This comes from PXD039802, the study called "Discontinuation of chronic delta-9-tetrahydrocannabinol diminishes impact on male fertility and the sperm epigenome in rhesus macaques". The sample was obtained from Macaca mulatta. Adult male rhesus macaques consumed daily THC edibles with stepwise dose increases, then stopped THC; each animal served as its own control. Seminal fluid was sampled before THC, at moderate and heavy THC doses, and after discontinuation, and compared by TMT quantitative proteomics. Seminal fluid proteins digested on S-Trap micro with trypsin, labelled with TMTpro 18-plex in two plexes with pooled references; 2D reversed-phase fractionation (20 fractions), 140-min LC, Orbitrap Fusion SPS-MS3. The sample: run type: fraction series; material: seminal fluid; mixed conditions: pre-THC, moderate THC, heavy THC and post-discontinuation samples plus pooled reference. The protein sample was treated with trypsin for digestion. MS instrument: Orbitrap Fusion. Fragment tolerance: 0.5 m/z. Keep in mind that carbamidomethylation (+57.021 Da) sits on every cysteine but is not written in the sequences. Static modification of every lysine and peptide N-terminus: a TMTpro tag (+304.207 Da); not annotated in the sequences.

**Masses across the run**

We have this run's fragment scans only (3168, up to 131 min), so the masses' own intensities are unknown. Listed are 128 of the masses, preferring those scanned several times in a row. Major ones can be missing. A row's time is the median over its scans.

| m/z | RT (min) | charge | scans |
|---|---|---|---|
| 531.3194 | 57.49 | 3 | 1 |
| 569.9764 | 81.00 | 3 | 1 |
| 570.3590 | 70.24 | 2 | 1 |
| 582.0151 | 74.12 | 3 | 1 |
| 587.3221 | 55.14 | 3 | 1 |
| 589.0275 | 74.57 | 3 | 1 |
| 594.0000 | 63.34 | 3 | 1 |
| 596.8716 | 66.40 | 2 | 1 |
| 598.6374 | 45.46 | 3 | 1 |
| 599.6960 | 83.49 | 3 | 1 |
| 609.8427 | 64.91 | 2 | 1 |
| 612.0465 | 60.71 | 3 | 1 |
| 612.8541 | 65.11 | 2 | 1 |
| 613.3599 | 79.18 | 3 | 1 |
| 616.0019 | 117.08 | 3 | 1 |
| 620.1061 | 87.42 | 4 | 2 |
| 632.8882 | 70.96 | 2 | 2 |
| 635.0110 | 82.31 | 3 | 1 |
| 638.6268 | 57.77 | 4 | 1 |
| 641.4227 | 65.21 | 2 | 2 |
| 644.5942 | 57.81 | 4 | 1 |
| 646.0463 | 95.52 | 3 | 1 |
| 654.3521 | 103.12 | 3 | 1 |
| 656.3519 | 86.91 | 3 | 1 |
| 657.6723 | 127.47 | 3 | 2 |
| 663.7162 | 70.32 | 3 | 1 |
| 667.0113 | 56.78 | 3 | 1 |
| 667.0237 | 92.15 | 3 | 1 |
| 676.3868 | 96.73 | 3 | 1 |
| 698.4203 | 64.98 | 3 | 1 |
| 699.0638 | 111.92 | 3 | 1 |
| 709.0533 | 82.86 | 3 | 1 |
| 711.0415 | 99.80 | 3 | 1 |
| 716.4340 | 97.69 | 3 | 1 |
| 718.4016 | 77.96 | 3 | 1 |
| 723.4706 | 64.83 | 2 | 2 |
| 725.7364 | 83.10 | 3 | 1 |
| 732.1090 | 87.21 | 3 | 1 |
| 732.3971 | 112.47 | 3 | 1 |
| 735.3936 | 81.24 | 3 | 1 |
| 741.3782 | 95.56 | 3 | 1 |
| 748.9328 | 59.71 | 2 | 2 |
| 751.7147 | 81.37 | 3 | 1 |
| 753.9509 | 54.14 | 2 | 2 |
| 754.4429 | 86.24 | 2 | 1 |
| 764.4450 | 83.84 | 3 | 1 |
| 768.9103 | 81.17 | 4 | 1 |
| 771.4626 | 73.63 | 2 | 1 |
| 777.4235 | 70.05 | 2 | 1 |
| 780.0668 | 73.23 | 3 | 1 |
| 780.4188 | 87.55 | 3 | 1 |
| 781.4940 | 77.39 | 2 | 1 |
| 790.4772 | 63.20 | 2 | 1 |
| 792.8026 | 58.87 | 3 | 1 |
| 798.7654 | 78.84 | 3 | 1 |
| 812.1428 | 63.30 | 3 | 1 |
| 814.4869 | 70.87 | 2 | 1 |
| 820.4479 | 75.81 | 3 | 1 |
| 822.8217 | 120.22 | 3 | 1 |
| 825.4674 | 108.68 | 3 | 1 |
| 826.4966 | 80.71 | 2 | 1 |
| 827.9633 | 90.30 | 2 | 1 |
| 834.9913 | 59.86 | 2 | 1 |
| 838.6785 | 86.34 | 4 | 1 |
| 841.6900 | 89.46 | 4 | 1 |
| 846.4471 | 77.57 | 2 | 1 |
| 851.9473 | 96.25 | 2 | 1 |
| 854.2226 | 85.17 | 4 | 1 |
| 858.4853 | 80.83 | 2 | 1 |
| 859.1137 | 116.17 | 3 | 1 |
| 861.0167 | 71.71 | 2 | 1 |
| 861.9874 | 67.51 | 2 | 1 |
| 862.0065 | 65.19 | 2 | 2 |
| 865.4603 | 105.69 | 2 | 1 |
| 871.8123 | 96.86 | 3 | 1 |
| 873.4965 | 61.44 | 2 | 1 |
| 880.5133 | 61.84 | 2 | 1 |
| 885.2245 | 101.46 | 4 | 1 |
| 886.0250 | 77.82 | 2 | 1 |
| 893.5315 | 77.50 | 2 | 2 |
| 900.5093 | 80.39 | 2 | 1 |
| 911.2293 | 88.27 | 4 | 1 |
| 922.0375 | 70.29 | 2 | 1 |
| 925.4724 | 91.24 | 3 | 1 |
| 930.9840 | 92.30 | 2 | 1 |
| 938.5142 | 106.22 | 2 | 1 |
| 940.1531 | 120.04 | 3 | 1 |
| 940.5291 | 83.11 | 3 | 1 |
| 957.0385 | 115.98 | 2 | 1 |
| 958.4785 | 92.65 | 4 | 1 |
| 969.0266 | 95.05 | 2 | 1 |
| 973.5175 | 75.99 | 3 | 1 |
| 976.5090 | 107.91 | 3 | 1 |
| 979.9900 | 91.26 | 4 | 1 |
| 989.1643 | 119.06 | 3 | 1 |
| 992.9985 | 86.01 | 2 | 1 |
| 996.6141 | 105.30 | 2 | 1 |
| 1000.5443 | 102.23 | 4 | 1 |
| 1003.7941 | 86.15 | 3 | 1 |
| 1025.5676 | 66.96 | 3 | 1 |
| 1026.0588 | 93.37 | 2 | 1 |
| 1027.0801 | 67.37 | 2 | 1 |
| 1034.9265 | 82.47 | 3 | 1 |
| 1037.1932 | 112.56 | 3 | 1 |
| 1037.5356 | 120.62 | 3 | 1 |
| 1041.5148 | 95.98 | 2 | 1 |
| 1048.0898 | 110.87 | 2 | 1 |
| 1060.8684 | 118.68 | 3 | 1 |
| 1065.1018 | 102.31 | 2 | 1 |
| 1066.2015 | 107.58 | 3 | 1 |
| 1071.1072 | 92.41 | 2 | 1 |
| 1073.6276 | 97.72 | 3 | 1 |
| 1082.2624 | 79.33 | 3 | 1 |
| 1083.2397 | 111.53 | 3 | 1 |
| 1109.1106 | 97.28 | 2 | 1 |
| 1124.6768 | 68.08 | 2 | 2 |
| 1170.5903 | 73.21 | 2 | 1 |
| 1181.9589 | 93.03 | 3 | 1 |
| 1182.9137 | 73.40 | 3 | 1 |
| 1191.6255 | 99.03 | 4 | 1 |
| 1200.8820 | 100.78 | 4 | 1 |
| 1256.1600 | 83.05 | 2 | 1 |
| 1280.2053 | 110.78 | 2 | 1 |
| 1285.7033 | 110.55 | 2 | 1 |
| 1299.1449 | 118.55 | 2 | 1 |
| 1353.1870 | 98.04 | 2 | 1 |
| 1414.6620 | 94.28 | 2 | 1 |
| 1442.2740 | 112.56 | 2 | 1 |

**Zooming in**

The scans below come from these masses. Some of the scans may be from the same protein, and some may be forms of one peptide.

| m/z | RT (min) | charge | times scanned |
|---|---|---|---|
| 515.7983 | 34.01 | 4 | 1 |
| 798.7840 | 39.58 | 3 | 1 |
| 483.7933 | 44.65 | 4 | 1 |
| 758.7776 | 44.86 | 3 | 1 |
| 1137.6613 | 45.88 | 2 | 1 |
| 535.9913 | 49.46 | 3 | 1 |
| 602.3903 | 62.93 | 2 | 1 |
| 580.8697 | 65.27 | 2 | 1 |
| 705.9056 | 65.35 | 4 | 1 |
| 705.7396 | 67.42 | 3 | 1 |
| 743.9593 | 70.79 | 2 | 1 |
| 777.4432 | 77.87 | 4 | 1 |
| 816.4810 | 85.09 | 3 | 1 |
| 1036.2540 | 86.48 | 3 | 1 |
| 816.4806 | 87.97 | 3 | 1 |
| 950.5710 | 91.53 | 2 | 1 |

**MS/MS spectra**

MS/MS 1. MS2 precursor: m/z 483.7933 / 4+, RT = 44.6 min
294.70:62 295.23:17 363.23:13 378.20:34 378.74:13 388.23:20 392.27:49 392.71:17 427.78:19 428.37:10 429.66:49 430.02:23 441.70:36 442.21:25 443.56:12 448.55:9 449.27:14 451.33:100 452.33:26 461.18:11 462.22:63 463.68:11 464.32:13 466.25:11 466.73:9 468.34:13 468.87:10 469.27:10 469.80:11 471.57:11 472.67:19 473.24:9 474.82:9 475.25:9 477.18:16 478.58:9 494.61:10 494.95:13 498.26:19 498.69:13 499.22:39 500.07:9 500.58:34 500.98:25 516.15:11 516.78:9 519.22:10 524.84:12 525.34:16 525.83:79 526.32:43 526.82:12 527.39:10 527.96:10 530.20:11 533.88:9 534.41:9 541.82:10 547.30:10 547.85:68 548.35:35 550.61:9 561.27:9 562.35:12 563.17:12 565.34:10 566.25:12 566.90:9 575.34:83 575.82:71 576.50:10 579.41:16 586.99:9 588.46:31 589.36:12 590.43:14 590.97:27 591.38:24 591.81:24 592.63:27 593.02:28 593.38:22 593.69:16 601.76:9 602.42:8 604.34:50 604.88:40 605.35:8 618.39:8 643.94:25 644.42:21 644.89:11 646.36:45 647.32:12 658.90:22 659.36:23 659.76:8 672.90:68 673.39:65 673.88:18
Peptide: GHFHVIVIHHK
Posterior probability: 99%
Also possible: none
Peak annotations: 392.27 (b(4)(2+)) | 441.70 (b(5)(2+)) | 451.33 (y(1)) | 452.33 (y(1) isotope) | 499.22 (b(2)) | 500.07 (b(2) isotope) | 525.83 (y(6)(2+)) | 547.85 (b(7)(2+)) | 575.34 (y(7)(2+)) | 588.46 (y(2)) | 589.36 (y(2) isotope) | 604.34 (b(8)(2+)) | 646.36 (b(3)) | 647.32 (b(3) isotope) | 672.90 (b(9)(2+))

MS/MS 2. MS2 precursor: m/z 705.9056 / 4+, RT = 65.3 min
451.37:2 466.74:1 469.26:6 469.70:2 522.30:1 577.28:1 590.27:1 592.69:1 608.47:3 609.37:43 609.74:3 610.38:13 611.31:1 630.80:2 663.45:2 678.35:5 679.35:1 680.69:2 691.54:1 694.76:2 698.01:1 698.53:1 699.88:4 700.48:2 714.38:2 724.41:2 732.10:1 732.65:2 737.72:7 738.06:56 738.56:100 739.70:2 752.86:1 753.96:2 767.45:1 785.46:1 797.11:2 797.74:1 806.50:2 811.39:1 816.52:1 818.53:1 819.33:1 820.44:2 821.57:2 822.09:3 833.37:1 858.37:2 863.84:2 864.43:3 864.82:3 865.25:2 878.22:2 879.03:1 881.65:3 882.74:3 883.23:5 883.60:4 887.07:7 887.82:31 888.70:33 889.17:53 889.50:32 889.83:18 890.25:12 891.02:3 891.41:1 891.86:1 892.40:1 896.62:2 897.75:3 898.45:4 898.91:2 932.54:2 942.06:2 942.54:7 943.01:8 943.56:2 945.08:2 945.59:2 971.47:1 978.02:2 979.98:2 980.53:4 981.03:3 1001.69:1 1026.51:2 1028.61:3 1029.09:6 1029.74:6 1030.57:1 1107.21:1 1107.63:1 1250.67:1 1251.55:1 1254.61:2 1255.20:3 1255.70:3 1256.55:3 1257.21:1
Peptide: GSQELLNYKLEGRDSAK
Posterior probability: 99%
Also possible: none
Peak annotations: 451.37 (y(1)) | 609.37 (y(3)) | 724.41 (y(4)) | 738.56 (b(14)(3+)) | 887.82 (y(10)(2+)) | 942.54 (b(11)(2+)) | 1028.61 (b(7)-H2O)

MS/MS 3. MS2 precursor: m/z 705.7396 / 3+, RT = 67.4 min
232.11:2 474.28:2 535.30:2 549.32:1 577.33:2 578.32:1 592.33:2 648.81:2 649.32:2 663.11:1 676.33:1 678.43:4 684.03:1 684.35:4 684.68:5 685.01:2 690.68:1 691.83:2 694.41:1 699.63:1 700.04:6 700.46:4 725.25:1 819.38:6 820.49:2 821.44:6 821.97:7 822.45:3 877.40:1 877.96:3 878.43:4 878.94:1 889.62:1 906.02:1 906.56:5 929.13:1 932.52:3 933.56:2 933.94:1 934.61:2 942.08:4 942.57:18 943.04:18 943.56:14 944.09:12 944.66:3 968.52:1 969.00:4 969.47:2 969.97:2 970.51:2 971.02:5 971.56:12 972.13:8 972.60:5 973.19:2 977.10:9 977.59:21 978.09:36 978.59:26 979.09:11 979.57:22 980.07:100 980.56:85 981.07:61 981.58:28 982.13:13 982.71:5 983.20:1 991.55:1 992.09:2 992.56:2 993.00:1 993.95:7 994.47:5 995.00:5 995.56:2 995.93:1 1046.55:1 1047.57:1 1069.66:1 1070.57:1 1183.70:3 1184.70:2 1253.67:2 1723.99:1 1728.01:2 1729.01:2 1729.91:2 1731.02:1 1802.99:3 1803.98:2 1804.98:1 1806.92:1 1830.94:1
Peptide: GSQELLNYKLEGR
Posterior probability: 90%
Also possible: none
Peak annotations: 474.28 (y(4)) | 535.30 (y(6)(2+)) | 577.33 (b(3)) | 678.43 (a(4)) | 700.04 (precursor-H2O(3+)) | 819.38 (b(5)) | 820.49 (b(5) isotope) | 821.97 (b(9)(2+)) | 906.56 (y(5)) | 932.52 (b(6)) | 933.56 (b(6) isotope) | 942.57 (b(11)(2+)) | 971.02 (b(12)(2+)) | 1183.70 (y(7)) | 1184.70 (y(7) isotope)

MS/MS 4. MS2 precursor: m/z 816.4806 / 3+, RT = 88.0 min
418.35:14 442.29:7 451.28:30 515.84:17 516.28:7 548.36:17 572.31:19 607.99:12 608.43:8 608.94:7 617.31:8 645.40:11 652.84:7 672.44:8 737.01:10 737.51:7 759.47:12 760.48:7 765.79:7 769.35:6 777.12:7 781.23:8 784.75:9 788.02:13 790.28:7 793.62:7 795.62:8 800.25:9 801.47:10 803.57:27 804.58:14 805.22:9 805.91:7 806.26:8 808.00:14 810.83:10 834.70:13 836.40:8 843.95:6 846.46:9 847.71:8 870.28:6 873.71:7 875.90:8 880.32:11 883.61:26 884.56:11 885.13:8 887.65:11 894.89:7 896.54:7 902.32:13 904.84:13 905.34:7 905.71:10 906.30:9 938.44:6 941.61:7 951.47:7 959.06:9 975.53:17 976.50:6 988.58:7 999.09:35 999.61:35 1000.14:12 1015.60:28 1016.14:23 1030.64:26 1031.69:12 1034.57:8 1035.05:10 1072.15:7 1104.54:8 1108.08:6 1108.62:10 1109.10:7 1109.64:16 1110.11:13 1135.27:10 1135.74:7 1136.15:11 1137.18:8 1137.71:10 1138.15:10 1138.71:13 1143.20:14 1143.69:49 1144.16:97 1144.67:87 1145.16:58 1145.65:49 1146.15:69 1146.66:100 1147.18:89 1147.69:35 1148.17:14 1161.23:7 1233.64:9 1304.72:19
Peptide: INLNSEEEALFKK
Posterior probability: 99%
Also possible: none
Peak annotations: 418.35 (b(1)) | 442.29 (y(2)(2+)) | 451.28 (y(1)) | 515.84 (y(3)(2+)) | 645.40 (b(3)) | 652.84 (b(9)(2+)) | 672.44 (y(6)(2+)) | 737.01 (y(7)(2+)) | 759.47 (b(4)) | 760.48 (b(4) isotope) | 801.47 (y(8)(2+)) | 846.46 (b(5)) | 883.61 (y(2)) | 884.56 (y(2) isotope) | 902.32 (y(10)(2+)) | 975.53 (b(6)) | 976.50 (b(6) isotope) | 999.09 (b(12)(2+)) | 1015.60 (y(12)(2+)) | 1030.64 (y(3)) | 1031.69 (y(3) isotope) | 1104.54 (b(7)) | 1143.69 (y(4)) | 1233.64 (b(8)) | 1304.72 (b(9))

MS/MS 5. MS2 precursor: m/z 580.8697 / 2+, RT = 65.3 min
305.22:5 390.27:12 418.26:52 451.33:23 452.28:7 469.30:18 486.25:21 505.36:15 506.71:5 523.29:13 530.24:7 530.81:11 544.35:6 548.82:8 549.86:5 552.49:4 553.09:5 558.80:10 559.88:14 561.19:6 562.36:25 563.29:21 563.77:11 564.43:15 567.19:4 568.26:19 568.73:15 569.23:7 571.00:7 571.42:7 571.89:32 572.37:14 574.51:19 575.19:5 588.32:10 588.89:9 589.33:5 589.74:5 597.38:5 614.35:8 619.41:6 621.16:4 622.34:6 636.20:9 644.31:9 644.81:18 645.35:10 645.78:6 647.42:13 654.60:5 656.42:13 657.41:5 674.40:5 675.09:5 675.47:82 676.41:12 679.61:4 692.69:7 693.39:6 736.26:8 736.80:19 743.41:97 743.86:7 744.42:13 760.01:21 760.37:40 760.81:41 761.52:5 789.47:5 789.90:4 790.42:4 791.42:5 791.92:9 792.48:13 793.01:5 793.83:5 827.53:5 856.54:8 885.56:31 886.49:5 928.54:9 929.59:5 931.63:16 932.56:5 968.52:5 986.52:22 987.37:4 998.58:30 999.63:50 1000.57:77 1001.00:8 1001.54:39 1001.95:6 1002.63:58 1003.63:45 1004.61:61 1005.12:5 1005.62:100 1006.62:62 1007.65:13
Peptide: ISGLPITR
Posterior probability: 99%
Also possible: none
Peak annotations: 390.27 (a(1)) | 418.26 (b(1)) | 469.30 (y(4)-NH3) | 486.25 (y(4)) | 505.36 (b(2)) | 544.35 (b(3)-H2O) | 562.36 (b(3)) | 571.89 (precursor-H2O(2+)) | 647.42 (a(4)) | 656.42 (y(6)) | 675.47 (b(4)) | 676.41 (b(4) isotope) | 743.41 (y(7)) | 885.56 (b(6)) | 886.49 (b(6) isotope) | 968.52 (b(7)-H2O) | 986.52 (b(7)) | 987.37 (b(7) isotope)

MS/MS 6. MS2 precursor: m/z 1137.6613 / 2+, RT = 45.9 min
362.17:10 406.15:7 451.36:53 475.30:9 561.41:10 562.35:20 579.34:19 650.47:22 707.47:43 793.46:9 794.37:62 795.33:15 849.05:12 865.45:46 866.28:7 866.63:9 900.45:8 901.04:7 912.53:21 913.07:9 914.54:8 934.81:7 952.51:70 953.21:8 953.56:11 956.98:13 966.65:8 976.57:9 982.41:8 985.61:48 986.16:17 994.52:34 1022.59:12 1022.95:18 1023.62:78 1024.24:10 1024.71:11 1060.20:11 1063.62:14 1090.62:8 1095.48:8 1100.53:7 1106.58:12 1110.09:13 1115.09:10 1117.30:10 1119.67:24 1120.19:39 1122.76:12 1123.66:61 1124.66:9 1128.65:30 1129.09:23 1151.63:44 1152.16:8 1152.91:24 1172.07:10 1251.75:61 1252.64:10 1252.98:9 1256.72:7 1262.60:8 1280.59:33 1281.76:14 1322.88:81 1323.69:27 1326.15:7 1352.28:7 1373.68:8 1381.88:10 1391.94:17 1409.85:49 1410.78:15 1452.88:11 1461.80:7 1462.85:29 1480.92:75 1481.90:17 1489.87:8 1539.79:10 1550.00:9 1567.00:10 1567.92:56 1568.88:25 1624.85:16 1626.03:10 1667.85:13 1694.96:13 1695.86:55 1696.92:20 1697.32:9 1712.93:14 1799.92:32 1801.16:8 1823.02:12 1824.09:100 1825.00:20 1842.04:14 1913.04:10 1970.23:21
Peptide: GLSKEQASASGAQK
Posterior probability: 99%
Also possible: none
Peak annotations: 362.17 (b(1)) | 451.36 (y(1)) | 475.30 (b(2)) | 561.41 (y(2)-H2O) | 562.35 (b(3)) | 579.34 (y(2)) | 650.47 (y(3)) | 707.47 (y(4)) | 794.37 (y(5)) | 795.33 (y(5) isotope) | 865.45 (y(6)) | 866.28 (y(6) isotope) | 900.45 (y(12)(2+)) | 952.51 (y(7)) | 956.98 (y(13)(2+)) | 966.65 (a(4)) | 976.57 (b(4)-H2O) | 994.52 (b(4)) | 1023.62 (y(8)) | 1095.48 (a(5)) | 1106.58 (b(5)-NH3) | 1123.66 (b(5)) | 1124.66 (b(5) isotope) | 1128.65 (precursor-H2O(2+)) | 1151.63 (y(9)) | 1251.75 (b(6)) | 1252.64 (b(6) isotope) | 1262.60 (y(10)-H2O) | 1280.59 (y(10)) | 1281.76 (y(10) isotope) | 1322.88 (b(7)) | 1323.69 (b(7) isotope) | 1391.94 (b(8)-H2O) | 1409.85 (b(8)) | 1410.78 (b(8) isotope) | 1462.85 (b(9)-H2O) | 1480.92 (b(9)) | 1481.90 (b(9) isotope) | 1550.00 (b(10)-H2O) | 1567.92 (b(10)) | 1568.88 (b(10) isotope) | 1624.85 (b(11)) | 1626.03 (b(11) isotope) | 1694.96 (y(11)-H2O) | 1695.86 (b(12)) | 1696.92 (b(12) isotope) | 1712.93 (y(11)) | 1799.92 (y(12)) | 1824.09 (b(13)) | 1825.00 (b(13) isotope) | 1913.04 (y(13))

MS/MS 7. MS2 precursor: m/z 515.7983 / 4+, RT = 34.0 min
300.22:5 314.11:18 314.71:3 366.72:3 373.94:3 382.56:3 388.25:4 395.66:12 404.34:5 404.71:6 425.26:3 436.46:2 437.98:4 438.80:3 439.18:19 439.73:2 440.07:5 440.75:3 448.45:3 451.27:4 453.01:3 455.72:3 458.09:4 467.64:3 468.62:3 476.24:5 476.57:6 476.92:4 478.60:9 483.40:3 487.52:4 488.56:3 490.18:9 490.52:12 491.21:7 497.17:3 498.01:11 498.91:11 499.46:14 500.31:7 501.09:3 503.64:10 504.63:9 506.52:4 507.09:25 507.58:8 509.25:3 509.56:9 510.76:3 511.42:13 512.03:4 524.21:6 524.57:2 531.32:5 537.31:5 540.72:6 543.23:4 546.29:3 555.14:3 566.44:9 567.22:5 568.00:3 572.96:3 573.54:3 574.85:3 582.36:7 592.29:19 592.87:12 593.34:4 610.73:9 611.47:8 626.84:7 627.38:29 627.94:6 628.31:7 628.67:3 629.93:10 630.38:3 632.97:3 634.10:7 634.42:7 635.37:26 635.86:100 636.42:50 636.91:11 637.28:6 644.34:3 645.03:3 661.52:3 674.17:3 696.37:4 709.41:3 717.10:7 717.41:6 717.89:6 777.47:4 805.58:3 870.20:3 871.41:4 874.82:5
Peptide: GQHYSGQKDK
Posterior probability: 99%
Also possible: none
Peak annotations: 395.66 (b(4)(2+) or y(5)(3+)) | 439.18 (b(5)(2+)) | 490.52 (b(2)) | 511.42 (precursor-H2O(4+)) | 566.44 (y(2)) | 592.29 (y(5)(2+)) | 627.38 (b(3)) | 635.86 (y(6)(2+))

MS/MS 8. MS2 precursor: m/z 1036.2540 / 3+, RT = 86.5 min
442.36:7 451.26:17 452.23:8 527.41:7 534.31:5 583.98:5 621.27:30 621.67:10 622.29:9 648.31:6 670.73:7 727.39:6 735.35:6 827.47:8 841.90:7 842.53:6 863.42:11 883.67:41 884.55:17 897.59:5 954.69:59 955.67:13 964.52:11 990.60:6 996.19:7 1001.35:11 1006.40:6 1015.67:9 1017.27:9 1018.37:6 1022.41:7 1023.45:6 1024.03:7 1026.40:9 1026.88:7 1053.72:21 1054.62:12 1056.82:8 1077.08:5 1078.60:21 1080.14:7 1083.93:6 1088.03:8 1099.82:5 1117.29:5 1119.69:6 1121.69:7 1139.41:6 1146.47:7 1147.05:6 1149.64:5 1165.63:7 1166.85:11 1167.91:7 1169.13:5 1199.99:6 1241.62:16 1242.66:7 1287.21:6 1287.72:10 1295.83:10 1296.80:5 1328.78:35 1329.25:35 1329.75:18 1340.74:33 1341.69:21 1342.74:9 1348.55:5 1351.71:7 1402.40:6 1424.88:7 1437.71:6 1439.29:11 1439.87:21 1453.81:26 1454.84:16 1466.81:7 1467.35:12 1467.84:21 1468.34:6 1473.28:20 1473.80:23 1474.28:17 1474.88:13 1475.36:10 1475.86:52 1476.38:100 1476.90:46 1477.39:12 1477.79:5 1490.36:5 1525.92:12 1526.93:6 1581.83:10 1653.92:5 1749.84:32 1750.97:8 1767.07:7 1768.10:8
Peptide: TQGGSQTNYVLQTEELVAKK
Posterior probability: 99%
Also possible: none
Peak annotations: 442.36 (y(2)(2+)) | 451.26 (y(1)) | 527.41 (y(4)(2+)) | 534.31 (b(2)) | 648.31 (b(4)) | 727.39 (b(11)(2+)) | 735.35 (b(5)) | 863.42 (b(6)) | 883.67 (y(2)) | 884.55 (y(2) isotope) | 897.59 (b(14)-H2O(2+)) | 954.69 (y(3)) | 955.67 (y(3) isotope) | 964.52 (b(7)) | 1053.72 (y(4)) | 1054.62 (y(4) isotope) | 1077.08 (b(17)(2+)) | 1078.60 (b(8)) | 1166.85 (y(5)) | 1167.91 (y(5) isotope) | 1241.62 (b(9)) | 1242.66 (b(9) isotope) | 1287.72 (y(18)(2+)) | 1295.83 (y(6)) | 1296.80 (y(6) isotope) | 1328.78 (b(19)(2+)) | 1340.74 (b(10)) | 1341.69 (b(10) isotope) | 1424.88 (y(7)) | 1453.81 (b(11)) | 1454.84 (b(11) isotope) | 1525.92 (y(8)) | 1526.93 (y(8) isotope) | 1581.83 (b(12)) | 1653.92 (y(9)) | 1767.07 (y(10)) | 1768.10 (y(10) isotope)

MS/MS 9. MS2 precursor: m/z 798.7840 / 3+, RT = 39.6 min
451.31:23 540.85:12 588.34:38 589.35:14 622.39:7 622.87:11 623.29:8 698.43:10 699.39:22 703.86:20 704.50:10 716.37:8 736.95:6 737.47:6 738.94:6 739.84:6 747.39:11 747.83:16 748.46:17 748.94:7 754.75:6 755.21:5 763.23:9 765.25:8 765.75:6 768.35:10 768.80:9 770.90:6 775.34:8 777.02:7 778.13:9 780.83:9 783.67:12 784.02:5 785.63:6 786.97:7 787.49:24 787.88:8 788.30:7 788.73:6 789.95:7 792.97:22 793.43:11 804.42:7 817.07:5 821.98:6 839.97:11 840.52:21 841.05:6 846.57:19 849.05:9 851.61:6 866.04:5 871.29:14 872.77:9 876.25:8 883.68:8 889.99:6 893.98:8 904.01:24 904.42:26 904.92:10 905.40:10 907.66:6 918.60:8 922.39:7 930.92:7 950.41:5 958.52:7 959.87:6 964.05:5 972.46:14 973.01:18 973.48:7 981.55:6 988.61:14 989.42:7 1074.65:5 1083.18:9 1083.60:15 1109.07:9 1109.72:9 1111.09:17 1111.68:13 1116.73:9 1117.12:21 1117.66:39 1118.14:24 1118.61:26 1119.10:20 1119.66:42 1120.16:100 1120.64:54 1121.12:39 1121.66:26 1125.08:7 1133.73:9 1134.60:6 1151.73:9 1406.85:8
Peptide: KSQQYYSNAQHK
Posterior probability: 99%
Also possible: none
Peak annotations: 451.31 (y(1)) | 540.85 (b(4)(2+)) | 588.34 (y(2)) | 589.35 (y(2) isotope) | 622.39 (b(5)(2+)) | 698.43 (y(3)-H2O) | 699.39 (y(3)-NH3) | 703.86 (b(6)(2+)) | 716.37 (y(3)) | 737.47 (b(1)) | 747.83 (b(7)(2+)) | 787.49 (y(4)) | 792.97 (precursor-H2O(3+)) | 804.42 (b(8)(2+)) | 839.97 (b(9)(2+)) | 904.42 (b(10)(2+)) | 973.01 (b(11)(2+)) | 988.61 (y(6)) | 989.42 (y(6) isotope) | 1151.73 (y(7)) | 1406.85 (b(6))

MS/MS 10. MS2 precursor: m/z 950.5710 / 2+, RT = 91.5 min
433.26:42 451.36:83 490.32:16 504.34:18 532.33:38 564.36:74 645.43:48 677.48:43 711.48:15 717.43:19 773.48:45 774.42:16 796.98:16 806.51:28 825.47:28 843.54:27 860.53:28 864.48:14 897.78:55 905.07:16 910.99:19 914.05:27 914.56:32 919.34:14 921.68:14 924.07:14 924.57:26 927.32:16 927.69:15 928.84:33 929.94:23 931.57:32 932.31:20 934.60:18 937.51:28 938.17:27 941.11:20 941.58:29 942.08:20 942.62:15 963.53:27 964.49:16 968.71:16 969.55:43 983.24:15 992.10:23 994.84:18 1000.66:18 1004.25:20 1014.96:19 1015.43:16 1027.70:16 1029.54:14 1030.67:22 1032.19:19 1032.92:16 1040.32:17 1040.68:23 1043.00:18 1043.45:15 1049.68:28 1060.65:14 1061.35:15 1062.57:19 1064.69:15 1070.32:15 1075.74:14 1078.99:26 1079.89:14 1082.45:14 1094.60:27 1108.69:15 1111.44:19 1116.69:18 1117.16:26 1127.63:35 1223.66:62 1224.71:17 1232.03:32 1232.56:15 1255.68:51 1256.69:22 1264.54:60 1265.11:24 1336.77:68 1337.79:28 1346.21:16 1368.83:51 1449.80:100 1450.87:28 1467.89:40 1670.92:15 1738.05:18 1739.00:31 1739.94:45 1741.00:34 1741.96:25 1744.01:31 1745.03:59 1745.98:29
Peptide: QVIQSAYEIIK
Posterior probability: 99%
Also possible: none
Peak annotations: 433.26 (b(1)) | 451.36 (y(1)) | 504.34 (a(2)) | 532.33 (b(2)) | 564.36 (y(2)) | 645.43 (b(3)) | 677.48 (y(3)) | 773.48 (b(4)) | 774.42 (b(4) isotope) | 806.51 (y(4)) | 843.54 (b(5)-NH3) | 860.53 (b(5)) | 914.56 (b(6)-NH3) | 931.57 (b(6)) | 941.58 (precursor-H2O(2+)) | 969.55 (y(5)) | 1040.68 (y(6)) | 1094.60 (b(7)) | 1127.63 (y(7)) | 1223.66 (b(8)) | 1224.71 (b(8) isotope) | 1255.68 (y(8)) | 1256.69 (y(8) isotope) | 1336.77 (b(9)) | 1337.79 (b(9) isotope) | 1368.83 (y(9)) | 1449.80 (b(10)) | 1467.89 (y(10))

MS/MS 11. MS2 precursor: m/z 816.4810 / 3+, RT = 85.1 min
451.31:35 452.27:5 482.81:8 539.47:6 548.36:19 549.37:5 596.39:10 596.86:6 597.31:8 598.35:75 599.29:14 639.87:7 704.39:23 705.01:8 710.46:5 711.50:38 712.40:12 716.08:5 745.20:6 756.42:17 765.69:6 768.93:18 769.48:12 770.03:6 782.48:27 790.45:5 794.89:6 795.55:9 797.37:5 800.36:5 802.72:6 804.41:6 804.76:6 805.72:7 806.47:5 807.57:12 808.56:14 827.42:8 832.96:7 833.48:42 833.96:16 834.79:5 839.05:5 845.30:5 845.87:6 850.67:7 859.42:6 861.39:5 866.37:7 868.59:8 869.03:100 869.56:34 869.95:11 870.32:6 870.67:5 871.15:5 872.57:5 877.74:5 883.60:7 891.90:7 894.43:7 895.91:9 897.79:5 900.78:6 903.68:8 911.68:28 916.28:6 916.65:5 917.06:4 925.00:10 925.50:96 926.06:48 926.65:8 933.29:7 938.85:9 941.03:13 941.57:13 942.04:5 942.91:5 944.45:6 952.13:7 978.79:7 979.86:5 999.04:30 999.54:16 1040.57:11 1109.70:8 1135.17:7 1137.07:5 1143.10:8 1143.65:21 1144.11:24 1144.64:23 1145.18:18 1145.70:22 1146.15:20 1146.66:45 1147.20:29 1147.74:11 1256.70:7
Peptide: KINLNSEEEALFK
Posterior probability: 99%
Also possible: none
Peak annotations: 451.31 (y(1)) | 452.27 (y(1) isotope) | 596.39 (b(5)(2+)) | 598.35 (y(2)) | 599.29 (y(2) isotope) | 639.87 (b(6)(2+)) | 704.39 (b(7)(2+)) | 711.50 (y(3)) | 712.40 (y(3) isotope) | 768.93 (b(8)(2+)) | 782.48 (y(4)) | 833.48 (b(9)(2+)) | 850.67 (b(2)) | 869.03 (b(10)(2+)) | 911.68 (y(5)) | 925.50 (b(11)(2+)) | 999.04 (b(12)(2+)) | 1040.57 (y(6)) | 1256.70 (y(8))

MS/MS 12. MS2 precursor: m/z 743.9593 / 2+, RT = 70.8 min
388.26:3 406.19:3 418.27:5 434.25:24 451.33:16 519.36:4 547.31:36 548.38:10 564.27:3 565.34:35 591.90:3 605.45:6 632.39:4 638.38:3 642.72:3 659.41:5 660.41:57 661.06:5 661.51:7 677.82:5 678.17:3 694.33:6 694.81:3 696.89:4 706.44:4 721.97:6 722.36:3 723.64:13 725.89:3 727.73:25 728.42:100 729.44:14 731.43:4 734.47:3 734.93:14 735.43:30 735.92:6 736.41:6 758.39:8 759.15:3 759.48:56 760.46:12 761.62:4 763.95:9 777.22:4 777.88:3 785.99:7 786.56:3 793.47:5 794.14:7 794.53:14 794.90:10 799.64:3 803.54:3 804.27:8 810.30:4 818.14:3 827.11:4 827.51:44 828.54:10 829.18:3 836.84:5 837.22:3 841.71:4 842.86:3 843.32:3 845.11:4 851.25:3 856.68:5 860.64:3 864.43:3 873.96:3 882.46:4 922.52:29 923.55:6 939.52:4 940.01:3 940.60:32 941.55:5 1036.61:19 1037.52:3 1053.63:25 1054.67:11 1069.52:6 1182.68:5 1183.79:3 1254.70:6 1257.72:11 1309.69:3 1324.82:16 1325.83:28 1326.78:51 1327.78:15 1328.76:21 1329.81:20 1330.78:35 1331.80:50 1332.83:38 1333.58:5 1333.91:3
Peptide: ELLVYNK
Posterior probability: 99%
Also possible: none
Peak annotations: 406.19 (a(1)) | 434.25 (b(1)) | 451.33 (y(1)) | 519.36 (a(2)) | 547.31 (b(2)) | 548.38 (b(2) isotope) | 565.34 (y(2)) | 632.39 (a(3)) | 660.41 (b(3)) | 728.42 (y(3)) | 729.44 (y(3) isotope) | 734.93 (precursor-H2O(2+)) | 759.48 (b(4)) | 760.46 (b(4) isotope) | 827.51 (y(4)) | 828.54 (y(4) isotope) | 922.52 (b(5)) | 940.60 (y(5)) | 941.55 (y(5) isotope) | 1036.61 (b(6)) | 1037.52 (b(6) isotope) | 1053.63 (y(6)) | 1054.67 (y(6) isotope)

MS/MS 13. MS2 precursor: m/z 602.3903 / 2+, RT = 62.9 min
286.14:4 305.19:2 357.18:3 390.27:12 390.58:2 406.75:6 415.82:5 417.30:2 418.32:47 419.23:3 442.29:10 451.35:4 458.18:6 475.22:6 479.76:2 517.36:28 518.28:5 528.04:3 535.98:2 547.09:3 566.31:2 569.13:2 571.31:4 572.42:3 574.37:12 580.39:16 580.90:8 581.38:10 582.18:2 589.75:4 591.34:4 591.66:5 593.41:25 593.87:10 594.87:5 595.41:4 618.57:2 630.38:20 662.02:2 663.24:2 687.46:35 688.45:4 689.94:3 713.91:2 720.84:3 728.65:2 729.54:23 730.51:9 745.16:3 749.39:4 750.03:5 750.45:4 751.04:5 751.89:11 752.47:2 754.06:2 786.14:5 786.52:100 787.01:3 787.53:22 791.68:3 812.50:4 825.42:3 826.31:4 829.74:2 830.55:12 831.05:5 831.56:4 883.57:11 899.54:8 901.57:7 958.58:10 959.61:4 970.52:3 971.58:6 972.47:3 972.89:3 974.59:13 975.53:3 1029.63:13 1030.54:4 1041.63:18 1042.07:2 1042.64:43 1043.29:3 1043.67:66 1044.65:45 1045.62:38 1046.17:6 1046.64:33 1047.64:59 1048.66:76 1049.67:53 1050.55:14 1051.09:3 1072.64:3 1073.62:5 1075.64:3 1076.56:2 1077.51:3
Peptide: IVIVTAGAR
Posterior probability: 99%
Also possible: none
Peak annotations: 286.14 (y(3)-NH3) | 357.18 (y(4)-NH3) | 390.27 (a(1)) | 418.32 (b(1)) | 419.23 (b(1) isotope) | 475.22 (y(5)) | 517.36 (b(2)) | 518.28 (b(2) isotope) | 574.37 (y(6)) | 593.41 (precursor-H2O(2+)) | 630.38 (b(3)) | 687.46 (y(7)) | 688.45 (y(7) isotope) | 729.54 (b(4)) | 730.51 (b(4) isotope) | 786.52 (y(8)) | 812.50 (b(5)-H2O) | 830.55 (b(5)) | 883.57 (b(6)-H2O) | 901.57 (b(6)) | 958.58 (b(7)) | 959.61 (b(7) isotope) | 1029.63 (b(8)) | 1030.54 (b(8) isotope)

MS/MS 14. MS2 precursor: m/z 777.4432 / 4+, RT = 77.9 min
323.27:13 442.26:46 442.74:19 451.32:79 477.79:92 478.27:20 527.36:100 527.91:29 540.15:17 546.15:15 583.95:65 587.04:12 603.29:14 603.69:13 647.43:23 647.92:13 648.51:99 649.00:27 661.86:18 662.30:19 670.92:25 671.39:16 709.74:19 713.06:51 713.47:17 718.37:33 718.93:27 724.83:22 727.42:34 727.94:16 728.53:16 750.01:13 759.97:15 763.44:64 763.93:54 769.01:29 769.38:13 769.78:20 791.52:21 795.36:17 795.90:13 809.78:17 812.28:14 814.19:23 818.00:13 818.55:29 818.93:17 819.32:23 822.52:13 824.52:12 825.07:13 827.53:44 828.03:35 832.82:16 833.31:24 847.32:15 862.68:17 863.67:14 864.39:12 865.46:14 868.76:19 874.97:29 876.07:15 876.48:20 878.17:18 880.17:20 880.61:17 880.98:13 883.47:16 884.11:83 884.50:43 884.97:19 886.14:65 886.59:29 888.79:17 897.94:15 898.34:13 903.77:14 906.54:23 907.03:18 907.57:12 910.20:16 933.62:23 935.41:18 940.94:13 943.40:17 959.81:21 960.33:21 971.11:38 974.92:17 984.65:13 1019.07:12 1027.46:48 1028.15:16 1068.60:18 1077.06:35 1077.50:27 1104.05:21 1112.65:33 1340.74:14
Same neutral mass as scan 8, at another charge, but 9 min earlier. The peaks in common include scan 8's b(4), b(10), b(11)(2+), b(17)(2+) and y(1).
Peptide: TQGGSQTNYVLQTEELVAKK
Posterior probability: 99%
Also possible: none
Peak annotations: 451.32 (y(1)) | 648.51 (b(4)) | 670.92 (b(10)(2+)) | 713.06 (y(7)(2+)) | 727.42 (b(11)(2+)) | 763.93 (y(8)(2+)) | 827.53 (y(9)(2+)) | 884.11 (y(10)(2+)) | 906.54 (b(14)(2+)) | 933.62 (y(11)(2+)) | 971.11 (b(15)(2+)) | 1027.46 (b(16)(2+)) | 1077.06 (b(17)(2+)) | 1112.65 (b(18)(2+)) | 1340.74 (b(10))

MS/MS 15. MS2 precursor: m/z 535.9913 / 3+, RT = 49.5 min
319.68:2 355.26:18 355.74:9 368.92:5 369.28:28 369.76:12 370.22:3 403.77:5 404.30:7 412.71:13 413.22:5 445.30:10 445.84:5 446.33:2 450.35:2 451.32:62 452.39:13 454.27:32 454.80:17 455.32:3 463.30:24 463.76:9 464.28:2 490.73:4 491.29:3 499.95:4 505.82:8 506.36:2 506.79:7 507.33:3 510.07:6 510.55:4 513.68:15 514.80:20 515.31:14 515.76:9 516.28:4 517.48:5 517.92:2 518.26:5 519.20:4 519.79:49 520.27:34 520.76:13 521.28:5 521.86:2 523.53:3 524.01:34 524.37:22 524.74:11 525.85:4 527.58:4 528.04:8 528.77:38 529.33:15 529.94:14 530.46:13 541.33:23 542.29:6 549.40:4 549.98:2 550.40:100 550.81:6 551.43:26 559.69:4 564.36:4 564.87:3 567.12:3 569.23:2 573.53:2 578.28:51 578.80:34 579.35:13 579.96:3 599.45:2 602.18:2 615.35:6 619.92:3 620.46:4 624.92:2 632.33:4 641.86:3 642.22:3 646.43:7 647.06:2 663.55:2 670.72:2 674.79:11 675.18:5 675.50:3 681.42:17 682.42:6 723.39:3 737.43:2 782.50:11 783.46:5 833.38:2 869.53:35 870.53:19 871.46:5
Peptide: VHPVSTMVK
Posterior probability: 99%
Also possible: none
Peak annotations: 369.28 (b(4)(2+)) | 404.30 (b(1)) | 412.71 (b(5)(2+)) | 451.32 (y(1)) | 452.39 (y(1) isotope) | 454.27 (b(6)-H2O(2+)) | 463.30 (b(6)(2+)) | 519.79 (b(7)-H2O(2+)) | 528.77 (b(7)(2+)) | 541.33 (b(2)) | 542.29 (b(2) isotope) | 550.40 (y(2)) | 578.28 (b(8)(2+)) | 681.42 (y(3)) | 682.42 (y(3) isotope) | 737.43 (b(4)) | 782.50 (y(4)) | 783.46 (y(4) isotope) | 869.53 (y(5)) | 870.53 (y(5) isotope)

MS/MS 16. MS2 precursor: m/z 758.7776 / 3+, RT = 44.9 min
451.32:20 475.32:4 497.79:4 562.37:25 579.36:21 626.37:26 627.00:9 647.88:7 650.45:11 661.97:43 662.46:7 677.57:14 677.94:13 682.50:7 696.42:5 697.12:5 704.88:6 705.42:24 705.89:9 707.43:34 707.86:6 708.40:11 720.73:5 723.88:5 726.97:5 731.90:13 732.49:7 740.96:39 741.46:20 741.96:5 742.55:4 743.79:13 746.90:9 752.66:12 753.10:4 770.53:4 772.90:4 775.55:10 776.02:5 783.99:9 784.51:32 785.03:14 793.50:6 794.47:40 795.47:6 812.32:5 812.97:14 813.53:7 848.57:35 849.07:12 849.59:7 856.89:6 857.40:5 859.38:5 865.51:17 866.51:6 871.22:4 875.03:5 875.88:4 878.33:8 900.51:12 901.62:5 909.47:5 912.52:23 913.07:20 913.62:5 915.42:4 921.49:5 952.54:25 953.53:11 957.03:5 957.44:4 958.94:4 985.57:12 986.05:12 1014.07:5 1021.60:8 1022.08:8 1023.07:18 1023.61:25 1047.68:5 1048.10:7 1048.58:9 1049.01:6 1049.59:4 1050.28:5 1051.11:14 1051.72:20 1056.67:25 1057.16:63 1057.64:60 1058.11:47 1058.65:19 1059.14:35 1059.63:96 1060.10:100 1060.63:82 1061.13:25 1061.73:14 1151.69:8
The same neutral mass as scan 6, in a different charge state. The peaks in common include scan 6's y(4), y(5), y(6), y(7), y(8), y(9), y(12)(2+) and y(13)(2+).
Peptide: GLSKEQASASGAQK
Posterior probability: 99%
Also possible: none
Peak annotations: 451.32 (y(1)) | 475.32 (b(2)) | 579.36 (y(2)) | 626.37 (b(6)(2+)) | 650.45 (y(3)) | 661.97 (b(7)(2+)) | 705.42 (b(8)(2+)) | 707.43 (y(4)) | 731.90 (b(9)-H2O(2+)) | 740.96 (b(9)(2+)) | 775.55 (b(10)-H2O(2+)) | 784.51 (b(10)(2+)) | 794.47 (y(5)) | 795.47 (y(5) isotope) | 812.97 (b(11)(2+)) | 848.57 (b(12)(2+)) | 865.51 (y(6)) | 866.51 (y(6) isotope) | 900.51 (y(12)(2+)) | 912.52 (b(13)(2+)) | 952.54 (y(7)) | 953.53 (y(7) isotope) | 957.03 (y(13)(2+)) | 1023.61 (y(8)) | 1151.69 (y(9))

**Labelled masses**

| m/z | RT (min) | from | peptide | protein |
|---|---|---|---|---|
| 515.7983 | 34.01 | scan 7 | GQHYSGQKDK | Semenogelin II (A0A5F8AN13) |
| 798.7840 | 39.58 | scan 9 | KSQQYYSNAQHK | Semenogelin II (A0A5F8AN13) |
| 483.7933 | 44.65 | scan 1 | GHFHVIVIHHK | Semenogelin II (A0A5F8AN13) |
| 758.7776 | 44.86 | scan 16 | GLSKEQASASGAQK | Semenogelin II (A0A5F8AN13) |
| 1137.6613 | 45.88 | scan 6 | GLSKEQASASGAQK | Semenogelin II (A0A5F8AN13) |
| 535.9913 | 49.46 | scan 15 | VHPVSTMVK | LDHC |
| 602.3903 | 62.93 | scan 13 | IVIVTAGAR | LDHC |
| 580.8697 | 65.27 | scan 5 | ISGLPITR | LDHC |
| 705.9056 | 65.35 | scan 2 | GSQELLNYKLEGRDSAK | Semenogelin II (A0A5F8AN13) |
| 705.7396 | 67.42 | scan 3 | GSQELLNYKLEGR | Semenogelin II (A0A5F8AN13) |
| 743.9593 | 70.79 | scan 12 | ELLVYNK | Semenogelin II (A0A5F8AN13) |
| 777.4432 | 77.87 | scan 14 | TQGGSQTNYVLQTEELVAKK | Semenogelin II (A0A5F8AN13) |
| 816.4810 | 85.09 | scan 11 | KINLNSEEEALFK | LDHC |
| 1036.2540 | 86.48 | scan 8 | TQGGSQTNYVLQTEELVAKK | Semenogelin II (A0A5F8AN13) |
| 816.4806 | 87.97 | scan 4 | INLNSEEEALFKK | LDHC |
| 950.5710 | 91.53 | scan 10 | QVIQSAYEIIK | LDHC |

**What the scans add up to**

- Scans 1, 2, 3, 6, 7, 8, 9, 12, 14 and 16: 8 peptides of Semenogelin II (A0A5F8AN13). These scans cover residues 39-48, 75-86, 96-112, 115-125, 164-177, 180-199 and 253-259 of its 756 residues.
- Scans 4, 5, 10, 11, 13 and 15: 6 peptides of L-lactate dehydrogenase (LDHC, F6R1L3). These scans cover residues 109-117, 168-175, 251-261, 288-296 and 323-336 of its 343 residues.